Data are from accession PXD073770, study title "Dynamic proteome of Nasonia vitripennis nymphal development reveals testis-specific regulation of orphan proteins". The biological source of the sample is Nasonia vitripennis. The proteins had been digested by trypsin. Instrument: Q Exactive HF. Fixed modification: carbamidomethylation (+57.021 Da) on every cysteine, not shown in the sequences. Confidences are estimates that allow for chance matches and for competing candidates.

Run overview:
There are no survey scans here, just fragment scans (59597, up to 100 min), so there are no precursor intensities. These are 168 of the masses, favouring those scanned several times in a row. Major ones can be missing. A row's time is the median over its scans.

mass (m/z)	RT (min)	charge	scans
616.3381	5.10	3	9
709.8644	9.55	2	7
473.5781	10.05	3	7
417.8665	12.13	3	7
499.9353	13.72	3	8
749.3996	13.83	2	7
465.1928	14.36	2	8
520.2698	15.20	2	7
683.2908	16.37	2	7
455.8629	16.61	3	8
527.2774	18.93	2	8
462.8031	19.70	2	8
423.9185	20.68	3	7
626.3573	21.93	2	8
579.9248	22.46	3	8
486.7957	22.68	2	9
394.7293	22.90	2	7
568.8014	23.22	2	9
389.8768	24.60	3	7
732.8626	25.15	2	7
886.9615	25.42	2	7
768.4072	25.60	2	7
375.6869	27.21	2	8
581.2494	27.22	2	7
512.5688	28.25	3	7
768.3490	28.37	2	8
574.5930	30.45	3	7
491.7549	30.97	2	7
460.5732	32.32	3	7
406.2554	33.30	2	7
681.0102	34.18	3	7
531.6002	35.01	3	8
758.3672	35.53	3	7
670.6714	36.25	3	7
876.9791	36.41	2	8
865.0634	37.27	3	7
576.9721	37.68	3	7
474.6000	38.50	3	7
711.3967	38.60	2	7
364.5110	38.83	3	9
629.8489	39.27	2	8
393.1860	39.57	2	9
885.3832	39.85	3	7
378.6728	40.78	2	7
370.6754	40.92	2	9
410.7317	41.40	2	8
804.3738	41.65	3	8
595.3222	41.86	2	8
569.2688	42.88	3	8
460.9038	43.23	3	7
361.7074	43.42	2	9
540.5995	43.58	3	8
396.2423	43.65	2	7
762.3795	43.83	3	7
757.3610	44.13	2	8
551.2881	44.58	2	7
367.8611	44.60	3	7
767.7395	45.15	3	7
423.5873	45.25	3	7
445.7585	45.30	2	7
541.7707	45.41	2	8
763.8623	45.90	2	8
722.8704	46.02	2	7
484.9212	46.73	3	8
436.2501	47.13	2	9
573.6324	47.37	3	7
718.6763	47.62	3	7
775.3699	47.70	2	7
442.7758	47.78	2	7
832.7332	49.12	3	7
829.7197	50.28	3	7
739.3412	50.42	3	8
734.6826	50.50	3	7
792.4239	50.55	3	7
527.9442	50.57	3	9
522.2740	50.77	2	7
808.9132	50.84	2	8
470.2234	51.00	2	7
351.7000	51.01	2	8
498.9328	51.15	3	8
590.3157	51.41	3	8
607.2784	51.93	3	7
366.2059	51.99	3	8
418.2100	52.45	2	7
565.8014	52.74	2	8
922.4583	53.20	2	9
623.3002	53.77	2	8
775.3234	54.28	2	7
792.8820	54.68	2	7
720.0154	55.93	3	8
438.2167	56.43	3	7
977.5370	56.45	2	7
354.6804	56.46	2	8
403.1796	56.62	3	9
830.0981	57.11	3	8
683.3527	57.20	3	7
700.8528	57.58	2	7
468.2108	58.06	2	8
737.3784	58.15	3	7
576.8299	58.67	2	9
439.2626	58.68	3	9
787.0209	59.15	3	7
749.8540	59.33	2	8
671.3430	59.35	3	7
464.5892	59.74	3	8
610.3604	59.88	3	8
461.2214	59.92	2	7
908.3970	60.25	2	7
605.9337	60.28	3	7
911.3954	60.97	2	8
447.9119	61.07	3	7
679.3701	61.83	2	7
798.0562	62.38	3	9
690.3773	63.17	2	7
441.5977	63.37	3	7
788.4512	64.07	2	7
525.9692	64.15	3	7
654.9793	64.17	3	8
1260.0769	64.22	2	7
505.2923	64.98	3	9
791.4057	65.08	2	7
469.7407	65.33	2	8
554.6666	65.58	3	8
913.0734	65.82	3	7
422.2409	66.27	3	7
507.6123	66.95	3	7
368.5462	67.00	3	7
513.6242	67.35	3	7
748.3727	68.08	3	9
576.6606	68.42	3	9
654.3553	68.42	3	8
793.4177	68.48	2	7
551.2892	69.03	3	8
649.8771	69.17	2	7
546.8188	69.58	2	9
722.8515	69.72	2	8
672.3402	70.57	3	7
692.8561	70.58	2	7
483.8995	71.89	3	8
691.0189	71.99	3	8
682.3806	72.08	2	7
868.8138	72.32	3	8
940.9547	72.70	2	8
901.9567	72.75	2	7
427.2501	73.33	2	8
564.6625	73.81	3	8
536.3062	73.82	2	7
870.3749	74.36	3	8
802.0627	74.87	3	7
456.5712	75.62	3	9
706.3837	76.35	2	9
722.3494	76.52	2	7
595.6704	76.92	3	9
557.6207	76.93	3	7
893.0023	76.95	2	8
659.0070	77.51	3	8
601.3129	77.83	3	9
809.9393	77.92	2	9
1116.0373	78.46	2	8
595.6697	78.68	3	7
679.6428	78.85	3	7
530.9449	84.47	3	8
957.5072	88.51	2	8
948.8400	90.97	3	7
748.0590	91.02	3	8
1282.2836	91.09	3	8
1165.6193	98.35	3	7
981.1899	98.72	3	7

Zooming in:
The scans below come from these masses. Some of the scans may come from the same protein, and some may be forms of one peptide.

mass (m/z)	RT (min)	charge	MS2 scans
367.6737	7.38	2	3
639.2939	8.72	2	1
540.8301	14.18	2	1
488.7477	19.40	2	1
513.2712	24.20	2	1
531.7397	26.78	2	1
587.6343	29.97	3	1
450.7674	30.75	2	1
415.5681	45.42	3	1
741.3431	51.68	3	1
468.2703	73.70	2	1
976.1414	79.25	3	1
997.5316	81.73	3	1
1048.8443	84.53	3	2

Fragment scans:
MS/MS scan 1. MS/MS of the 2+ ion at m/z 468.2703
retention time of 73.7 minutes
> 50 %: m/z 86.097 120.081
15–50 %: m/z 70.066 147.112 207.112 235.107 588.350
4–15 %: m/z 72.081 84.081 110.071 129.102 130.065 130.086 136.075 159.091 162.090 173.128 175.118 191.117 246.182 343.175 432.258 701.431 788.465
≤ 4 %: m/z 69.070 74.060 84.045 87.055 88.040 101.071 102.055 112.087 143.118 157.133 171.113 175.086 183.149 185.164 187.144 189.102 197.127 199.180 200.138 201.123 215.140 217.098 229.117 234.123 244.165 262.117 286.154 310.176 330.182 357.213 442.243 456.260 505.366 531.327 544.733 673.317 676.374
Peaks accounted for: 147.11 -> y1 +K; 246.18 -> y2 +V; 432.26 -> y3 +W; 531.33 -> y4 +V; 588.35 -> y5 +G; 701.43 -> y6 +I; 788.47 -> y7 +S; 235.11 -> b2 +FS; 129.10 -> y1-H2O; 130.09 -> y1-NH3; 217.10 -> b2-H2O; 330.18 -> b3-H2O; 207.11 -> a2; 143.12 -> int. IG-CO; 171.11 -> int. IG; 173.13 -> int. SI-CO; 201.12 -> int. SI; 286.15 -> int. VW; 343.18 -> int. GVW; 357.21 -> int. SIGV; 442.24 -> int. GVWV; 456.26 -> int. IGVW; 72.08 -> imm(V); 84.08 -> imm(K-NH3); 86.10 -> imm(L/I); 120.08 -> imm(F); 159.09 -> imm(W)
Best match: FSIGVWVK [very strong]
Protein: Cadherin domain-containing protein (100118623, A0A7M7IVW8)

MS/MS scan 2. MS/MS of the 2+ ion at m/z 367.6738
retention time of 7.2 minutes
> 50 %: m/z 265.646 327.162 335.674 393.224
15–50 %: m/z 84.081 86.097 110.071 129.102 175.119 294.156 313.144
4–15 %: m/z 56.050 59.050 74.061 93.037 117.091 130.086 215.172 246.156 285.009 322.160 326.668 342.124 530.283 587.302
Peaks accounted for: no assignments
Best match: not identified

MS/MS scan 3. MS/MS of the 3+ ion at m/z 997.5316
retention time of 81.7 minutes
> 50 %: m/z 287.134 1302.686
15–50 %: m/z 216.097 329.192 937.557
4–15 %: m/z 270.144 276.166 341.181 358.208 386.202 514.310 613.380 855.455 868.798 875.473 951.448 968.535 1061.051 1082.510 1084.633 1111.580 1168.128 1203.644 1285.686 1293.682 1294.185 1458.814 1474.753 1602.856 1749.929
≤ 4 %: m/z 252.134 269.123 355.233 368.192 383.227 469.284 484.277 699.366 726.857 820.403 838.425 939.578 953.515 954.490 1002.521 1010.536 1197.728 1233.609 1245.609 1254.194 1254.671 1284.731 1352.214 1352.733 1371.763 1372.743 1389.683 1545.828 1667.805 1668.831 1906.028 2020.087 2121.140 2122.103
Peaks accounted for: 329.19 -> y3 +PGR; 514.31 -> y5 +GK; 613.38 -> y6 +V; 937.56 -> y9 +PNL; 469.28 -> y9 2+; 1084.63 -> y10 +F; 1197.73 -> y11 +L; 1284.73 -> y12 +S; 1371.76 -> y13 +S; 1458.81 -> y14 +S; 1545.83 -> y15 +S; 1602.86 -> y16 +G; 1749.93 -> y17 +F; 875.47 -> y17 2+; 1906.03 -> y19 +GV; 953.52 -> y19 2+; 2020.09 -> y20 +N; 1010.54 -> y20 2+; 2121.14 -> y21 +T; 1061.05 -> y21 2+; 1111.58 -> y22 2+ +T; 1168.13 -> y23 2+ +L; 1203.64 -> y24 2+ +A; 1302.69 -> y26 2+ +PT; 1352.21 -> y27 2+ +V; 216.10 -> b2 +TN; 287.13 -> b3 +A; 386.20 -> b4 +V; 1293.68 -> y26-H2O 2+; 1294.19 -> y26-NH3 2+; 269.12 -> b3-H2O; 368.19 -> b4-H2O; 358.21 -> a4; 252.13 -> int. PTA-H2O; 270.14 -> int. PTA; 383.23 -> int. PTAL; 484.28 -> int. PTALT
Best match: TNAVPTALTTNGVFGSSSSLFPNLVGKPGR selected as M+1 [very strong]
Protein: PUM-HD domain-containing protein (A0A7M7QF87)

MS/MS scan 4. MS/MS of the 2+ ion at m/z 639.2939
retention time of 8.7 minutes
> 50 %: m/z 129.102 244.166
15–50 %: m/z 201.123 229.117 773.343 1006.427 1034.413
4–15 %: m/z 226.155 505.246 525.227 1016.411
Peaks accounted for: 244.17 -> y2 +PK; 505.25 -> y4 +CT; 525.23 -> y9 2+; 229.12 -> b2 +VE; 773.34 -> b7; 1034.41 -> b9 +CT; 129.10 -> y1-H2O; 226.16 -> y2-H2O; 1016.41 -> b9-H2O; 201.12 -> a2; 1006.43 -> a9
Best match: VEASDRDCTPK [strong]
Protein: Cadherin domain-containing protein (100118623, A0A7M7IVW8)

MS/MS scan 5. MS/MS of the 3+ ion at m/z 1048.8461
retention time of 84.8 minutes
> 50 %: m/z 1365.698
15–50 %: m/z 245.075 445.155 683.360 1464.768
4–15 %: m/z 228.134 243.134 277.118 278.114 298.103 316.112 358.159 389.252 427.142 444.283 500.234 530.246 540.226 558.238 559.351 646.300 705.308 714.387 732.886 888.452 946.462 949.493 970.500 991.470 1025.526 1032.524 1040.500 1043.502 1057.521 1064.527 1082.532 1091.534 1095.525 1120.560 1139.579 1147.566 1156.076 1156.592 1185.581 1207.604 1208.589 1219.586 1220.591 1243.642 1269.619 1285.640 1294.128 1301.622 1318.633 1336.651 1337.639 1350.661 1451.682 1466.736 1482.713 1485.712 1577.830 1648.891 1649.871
Peaks accounted for: 1365.70 -> y12; 683.36 -> y12 2+; 1464.77 -> y13 +V; 732.89 -> y13 2+; 1577.83 -> y14 +I; 1648.89 -> y15 +A; 1082.53 -> y21 2+; 1156.08 -> y22 2+ +F; 1220.59 -> y23 2+ +E; 1294.13 -> y24 2+ +F; 1350.66 -> y25 2+ +I; 316.11 -> b3 +EAD; 445.16 -> b4 +E; 558.24 -> b5 +I; 705.31 -> b6 +F; 1147.57 -> y22-NH3 2+; 1285.64 -> y24-NH3 2+; 298.10 -> b3-H2O; 427.14 -> b4-H2O; 540.23 -> b5-H2O; 530.25 -> a5; 243.13 -> int. EI; 245.08 -> int. DE; 277.12 -> int. FE; 358.16 -> int. DEI
Best match: EADEIFEFDGANSAAIVPEDVLEHSLAQK [strong]
Protein: Cadherin domain-containing protein (100118623, A0A7M7IVW8)

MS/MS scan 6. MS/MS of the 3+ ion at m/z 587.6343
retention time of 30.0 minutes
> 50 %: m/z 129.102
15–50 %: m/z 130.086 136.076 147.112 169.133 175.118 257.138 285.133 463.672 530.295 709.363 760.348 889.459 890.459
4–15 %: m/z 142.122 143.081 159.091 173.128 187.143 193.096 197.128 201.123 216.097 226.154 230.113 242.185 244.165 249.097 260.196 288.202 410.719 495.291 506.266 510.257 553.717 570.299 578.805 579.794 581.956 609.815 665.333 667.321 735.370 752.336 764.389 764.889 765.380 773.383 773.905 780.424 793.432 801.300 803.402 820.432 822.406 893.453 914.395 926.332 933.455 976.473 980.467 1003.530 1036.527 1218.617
Peaks accounted for: 147.11 -> y1 +K; 933.46 -> y10; 667.32 -> y14 2+; 760.35 -> y15 2+ +W; 242.19 -> b2 +KL; 129.10 -> y1-H2O; 130.09 -> y1-NH3; 570.30 -> b11-H2O 2+; 581.96 -> precursor-NH3 3+; 159.09 -> imm(W)
Best match: KLWGVDEGGSKDEGGVK [strong]
Protein: PUM-HD domain-containing protein (A0A7M7QF87)

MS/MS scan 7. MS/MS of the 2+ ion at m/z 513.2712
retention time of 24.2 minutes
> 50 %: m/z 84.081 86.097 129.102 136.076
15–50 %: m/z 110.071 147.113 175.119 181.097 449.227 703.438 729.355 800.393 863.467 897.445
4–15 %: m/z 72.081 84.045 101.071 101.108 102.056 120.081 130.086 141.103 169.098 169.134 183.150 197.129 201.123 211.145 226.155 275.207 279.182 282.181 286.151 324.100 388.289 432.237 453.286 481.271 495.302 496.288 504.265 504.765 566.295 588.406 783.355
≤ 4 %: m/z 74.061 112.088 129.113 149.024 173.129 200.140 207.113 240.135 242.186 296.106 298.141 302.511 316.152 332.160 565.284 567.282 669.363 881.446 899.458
Peaks accounted for: 175.12 -> y1 +R; 566.30 -> y4 +YLD; 729.36 -> y5 +Y; 800.39 -> y6 +A; 897.45 -> y7 +P; 449.23 -> y7 2+; 226.16 -> b2 +KP; 279.18 -> b3-H2O; 101.11 -> a1; 504.27 -> precursor-H2O 2+; 504.77 -> precursor-NH3 2+; 332.16 -> int. PAY; 84.08 -> imm(K-NH3); 86.10 -> imm(L/I); 112.09 -> imm(R-NH3); 129.11 -> imm(R); 136.08 -> imm(Y)
Best match: KPAYYLDR [strong]
Protein: Cadherin domain-containing protein (100118623, A0A7M7IVW8)

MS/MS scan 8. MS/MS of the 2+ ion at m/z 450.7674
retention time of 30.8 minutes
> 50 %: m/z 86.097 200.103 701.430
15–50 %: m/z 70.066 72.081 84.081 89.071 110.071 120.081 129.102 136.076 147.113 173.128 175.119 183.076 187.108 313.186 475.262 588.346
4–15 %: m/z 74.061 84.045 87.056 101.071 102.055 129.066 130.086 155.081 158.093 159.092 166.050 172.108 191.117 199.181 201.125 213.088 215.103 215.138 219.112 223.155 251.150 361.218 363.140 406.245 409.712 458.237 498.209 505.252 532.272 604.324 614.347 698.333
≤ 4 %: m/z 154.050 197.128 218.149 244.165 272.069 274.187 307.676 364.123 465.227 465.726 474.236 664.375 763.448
Peaks accounted for: 175.12 -> y1 +R; 274.19 -> y2 +V; 361.22 -> y3 +S; 475.26 -> y4 +N; 588.35 -> y5 +I; 701.43 -> y6 +L; 200.10 -> b2 +AQ; 313.19 -> b3 +L; 158.09 -> y1-NH3; 458.24 -> y4-NH3; 406.25 -> y7-H2O 2+; 183.08 -> b2-NH3; 172.11 -> a2; 187.11 -> int. SV; 72.08 -> imm(V); 84.05 -> imm(Q-NH3); 86.10 -> imm(L/I); 87.06 -> imm(N); 101.07 -> imm(Q)
Best match: AQLINSVR [very strong]
Protein: PUM-HD domain-containing protein (A0A7M7QF87)

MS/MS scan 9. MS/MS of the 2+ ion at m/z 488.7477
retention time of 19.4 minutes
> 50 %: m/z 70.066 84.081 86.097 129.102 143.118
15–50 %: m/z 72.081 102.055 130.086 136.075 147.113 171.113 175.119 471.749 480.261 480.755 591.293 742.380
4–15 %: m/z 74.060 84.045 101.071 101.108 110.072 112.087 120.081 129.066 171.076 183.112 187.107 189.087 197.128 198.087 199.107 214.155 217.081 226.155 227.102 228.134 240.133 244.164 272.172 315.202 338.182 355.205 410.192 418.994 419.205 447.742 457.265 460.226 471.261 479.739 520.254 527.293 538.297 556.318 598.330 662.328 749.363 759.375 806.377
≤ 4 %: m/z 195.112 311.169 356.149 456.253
Peaks accounted for: 175.12 -> y1 +R; 419.21 -> y3 +PM[Oxidation]; 520.25 -> y4 +T; 591.29 -> y5 +A; 662.33 -> y6 +A; 749.36 -> y7 +S; 806.38 -> y8 +G; 171.11 -> b2 +GL; 228.13 -> b3 +G; 456.25 -> y4-CH4SO; 527.29 -> y5-CH4SO; 598.33 -> y6-CH4SO; 742.38 -> y8-CH4SO; 143.12 -> a2; 479.74 -> precursor-H2O 2+; 70.07 -> imm(P); 74.06 -> imm(T); 86.10 -> imm(L/I); 112.09 -> imm(R-NH3)
Best match: GLGSAATPM[Oxidation]R [very strong]
Protein: PUM-HD domain-containing protein (A0A7M7QF87)

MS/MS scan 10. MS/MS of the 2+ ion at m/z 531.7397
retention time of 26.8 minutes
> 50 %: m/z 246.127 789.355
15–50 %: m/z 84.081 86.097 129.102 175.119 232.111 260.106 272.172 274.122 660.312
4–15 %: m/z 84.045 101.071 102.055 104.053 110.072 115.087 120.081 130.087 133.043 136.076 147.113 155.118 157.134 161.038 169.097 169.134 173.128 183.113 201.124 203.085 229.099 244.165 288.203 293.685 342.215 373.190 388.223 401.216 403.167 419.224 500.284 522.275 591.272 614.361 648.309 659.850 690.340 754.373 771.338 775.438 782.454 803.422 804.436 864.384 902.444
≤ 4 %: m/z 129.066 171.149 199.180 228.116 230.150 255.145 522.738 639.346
Peaks accounted for: 175.12 -> y1 +R; 272.17 -> y2 +P; 401.22 -> y3 +E; 500.28 -> y4 +V; 660.31 -> y5 +C; 789.36 -> y6 +E; 902.44 -> y7 +I; 274.12 -> b2 +CI; 403.17 -> b3 +E; 255.15 -> y2-NH3; 771.34 -> y6-H2O; 133.04 -> a1; 246.13 -> a2; 522.74 -> precursor-H2O 2+; 84.05 -> imm(E-H2O); 86.10 -> imm(L/I); 102.06 -> imm(E)
Best match: CIECVEPR [very strong]
Protein: PUM-HD domain-containing protein (A0A7M7QF87)
Another precursor seems to contribute: CVLVGDGGTGK (2+, m/z 531.77): 147.11 -> y1; 260.11 -> b2; 373.19 -> b3; 419.22 -> y5; 591.27 -> y7; 690.34 -> y8; 803.42 -> y9

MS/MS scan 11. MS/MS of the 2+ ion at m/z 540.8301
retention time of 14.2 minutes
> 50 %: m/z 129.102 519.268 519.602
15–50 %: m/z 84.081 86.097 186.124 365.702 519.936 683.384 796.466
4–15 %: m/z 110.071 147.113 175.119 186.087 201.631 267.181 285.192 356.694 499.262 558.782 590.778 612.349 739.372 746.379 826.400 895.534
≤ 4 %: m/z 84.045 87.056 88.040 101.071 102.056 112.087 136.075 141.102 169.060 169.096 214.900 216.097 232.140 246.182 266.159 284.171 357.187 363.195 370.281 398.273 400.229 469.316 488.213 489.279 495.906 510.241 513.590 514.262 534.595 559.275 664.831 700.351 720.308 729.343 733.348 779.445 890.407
Peaks accounted for: 147.11 -> y1 +K; 284.17 -> y2 +H; 499.26 -> y4 +SQ; 612.35 -> y5 +L; 683.38 -> y6 +A; 796.47 -> y7 +L; 895.53 -> y8 +V; 186.12 -> b2 +GK; 285.19 -> b3 +V; 398.27 -> b4 +L; 469.32 -> b5 +A; 129.10 -> y1-H2O; 266.16 -> y2-H2O; 779.45 -> y7-NH3; 169.10 -> b2-NH3; 267.18 -> b3-H2O; 370.28 -> a4; 84.05 -> imm(Q-NH3); 84.08 -> imm(K-NH3); 86.10 -> imm(L/I); 101.07 -> imm(Q); 110.07 -> imm(H)
Best match: GKVLALSQHK [very strong]
Protein: PUM-HD domain-containing protein (A0A7M7QF87)

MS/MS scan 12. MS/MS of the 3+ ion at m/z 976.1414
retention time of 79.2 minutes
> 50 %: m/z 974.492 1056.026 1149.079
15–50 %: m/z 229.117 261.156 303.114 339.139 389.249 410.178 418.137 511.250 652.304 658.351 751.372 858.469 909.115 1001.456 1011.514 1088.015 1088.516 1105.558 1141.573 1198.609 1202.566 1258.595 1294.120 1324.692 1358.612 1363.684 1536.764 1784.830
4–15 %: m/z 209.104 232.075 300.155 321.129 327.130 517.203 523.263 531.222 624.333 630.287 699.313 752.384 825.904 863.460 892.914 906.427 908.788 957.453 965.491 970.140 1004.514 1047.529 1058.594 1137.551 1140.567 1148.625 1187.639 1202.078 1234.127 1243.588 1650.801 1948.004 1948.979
Peaks accounted for: 389.25 -> y3 +TLR; 658.35 -> y6 +PGD; 858.47 -> y8 +SL; 1058.59 -> y10 +SL; 1187.64 -> y11 +E; 1324.69 -> y12 +H; 1536.76 -> y14 +PD; 1650.80 -> y15 +N; 825.90 -> y15 2+; 1948.00 -> y18 +PSL; 974.49 -> y18 2+; 1056.03 -> y19 2+ +Y; 1105.56 -> y20 2+ +V; 1149.08 -> y21 2+ +S; 1198.61 -> y22 2+ +V; 1234.13 -> y23 2+ +A; 229.12 -> b2 +LD; 300.16 -> b3 +A; 531.22 -> b5 +CA; 630.29 -> b6 +V; 965.49 -> y18-H2O 2+; 1047.53 -> y19-NH3 2+; 1140.57 -> y21-NH3 2+; 699.31 -> b7-H2O; 1258.60 -> b12-H2O; 970.14 -> precursor-H2O 3+; 232.08 -> int. AC; 303.11 -> int. ACA; 327.13 -> int. NPD; 418.14 -> int. DACA
Best match: LDACAVSVYPSLNPDHESLSLPGDTLR [strong]
Protein: Cadherin domain-containing protein (100118623, A0A7M7IVW8)

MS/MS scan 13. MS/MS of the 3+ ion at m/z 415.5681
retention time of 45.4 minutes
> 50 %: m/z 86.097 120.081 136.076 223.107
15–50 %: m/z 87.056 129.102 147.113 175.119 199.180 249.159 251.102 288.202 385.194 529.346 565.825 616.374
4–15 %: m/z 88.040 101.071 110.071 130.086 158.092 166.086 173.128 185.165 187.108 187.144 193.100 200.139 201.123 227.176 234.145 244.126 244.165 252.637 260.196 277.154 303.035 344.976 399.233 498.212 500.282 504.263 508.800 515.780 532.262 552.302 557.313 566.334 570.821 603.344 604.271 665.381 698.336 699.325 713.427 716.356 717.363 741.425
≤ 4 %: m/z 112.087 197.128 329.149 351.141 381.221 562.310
Peaks accounted for: 175.12 -> y1 +R; 288.20 -> y2 +L; 529.35 -> y4 +LQ; 616.37 -> y5 +S; 713.43 -> y6 +P; 508.80 -> y8 2+ +RF; 565.83 -> y9 2+ +N; 385.19 -> b3 +NNR; 193.10 -> b3 2+; 532.26 -> b4 +F; 716.36 -> b6 +PS; 158.09 -> y1-NH3; 399.23 -> y3-NH3; 500.28 -> y8-NH3 2+; 557.31 -> y9-NH3 2+; 698.34 -> b6-H2O; 699.33 -> b6-NH3; 87.06 -> a1; 504.26 -> a4; 173.13 -> int. SL-CO; 201.12 -> int. SL; 86.10 -> imm(L/I); 101.07 -> imm(Q); 112.09 -> imm(R-NH3); 120.08 -> imm(F)
Best match: NNRFPSLQLR [very strong]
Protein: PUM-HD domain-containing protein (A0A7M7QF87)

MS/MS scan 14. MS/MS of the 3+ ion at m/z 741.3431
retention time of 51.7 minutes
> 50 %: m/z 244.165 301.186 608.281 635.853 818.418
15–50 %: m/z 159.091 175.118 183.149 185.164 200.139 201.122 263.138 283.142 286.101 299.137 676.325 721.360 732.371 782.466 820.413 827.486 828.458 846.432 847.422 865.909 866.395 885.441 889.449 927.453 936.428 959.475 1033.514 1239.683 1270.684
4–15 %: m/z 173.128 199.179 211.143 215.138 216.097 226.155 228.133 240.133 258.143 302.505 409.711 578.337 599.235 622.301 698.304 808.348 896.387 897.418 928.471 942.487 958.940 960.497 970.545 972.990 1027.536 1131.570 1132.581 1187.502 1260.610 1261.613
Peaks accounted for: 175.12 -> y1 +R; 608.28 -> y6; 721.36 -> y7 +I; 818.42 -> y8 +P; 409.71 -> y8 2+; 1033.51 -> y10 +SQ; 1132.58 -> y11 +V; 865.91 -> y17 2+; 958.94 -> y18 2+ +W; 1187.50 -> b11; 928.47 -> y9-H2O; 286.10 -> b3-H2O; 216.10 -> int. GTG; 240.13 -> int. AVS-H2O; 258.14 -> int. AVS; 159.09 -> imm(W)
Best match: DSTWSTSDHAVSQPISMGTGR selected as M+2 [strong]
Protein: PUM-HD domain-containing protein (A0A7M7QF87)

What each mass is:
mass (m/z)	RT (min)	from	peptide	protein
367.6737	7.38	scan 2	unlabelled	-
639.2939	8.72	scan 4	VEASDRDCTPK	Cadherin domain-containing protein (A0A7M7IVW8)
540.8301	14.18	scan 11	GKVLALSQHK	PUM-HD domain-containing protein (A0A7M7QF87)
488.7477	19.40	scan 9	GLGSAATPM[Oxidation]R	PUM-HD domain-containing protein (A0A7M7QF87)
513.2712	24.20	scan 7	KPAYYLDR	Cadherin domain-containing protein (A0A7M7IVW8)
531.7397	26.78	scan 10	CIECVEPR	PUM-HD domain-containing protein (A0A7M7QF87)
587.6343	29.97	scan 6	KLWGVDEGGSKDEGGVK	PUM-HD domain-containing protein (A0A7M7QF87)
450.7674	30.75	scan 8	AQLINSVR	PUM-HD domain-containing protein (A0A7M7QF87)
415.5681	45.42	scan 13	NNRFPSLQLR	PUM-HD domain-containing protein (A0A7M7QF87)
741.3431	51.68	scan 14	DSTWSTSDHAVSQPISMGTGR selected as M+2	PUM-HD domain-containing protein (A0A7M7QF87)
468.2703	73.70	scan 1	FSIGVWVK	Cadherin domain-containing protein (A0A7M7IVW8)
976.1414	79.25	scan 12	LDACAVSVYPSLNPDHESLSLPGDTLR	Cadherin domain-containing protein (A0A7M7IVW8)
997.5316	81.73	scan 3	TNAVPTALTTNGVFGSSSSLFPNLVGKPGR selected as M+1	PUM-HD domain-containing protein (A0A7M7QF87)
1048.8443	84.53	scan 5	EADEIFEFDGANSAAIVPEDVLEHSLAQK	Cadherin domain-containing protein (A0A7M7IVW8)

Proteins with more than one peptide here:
- Scans 1, 4, 5, 7 and 12: 5 peptides of Cadherin domain-containing protein (100118623, A0A7M7IVW8). These scans cover residues 160-170, 334-370, 660-686 and 724-731 of its 942 residues.
- Scans 3, 6, 8, 9, 10, 11, 13 and 14: 8 peptides of PUM-HD domain-containing protein (A0A7M7QF87). These scans cover residues 203-219, 233-253, 624-633, 826-855, 879-888, 1018-1025 and 1100-1117 of its 1252 residues.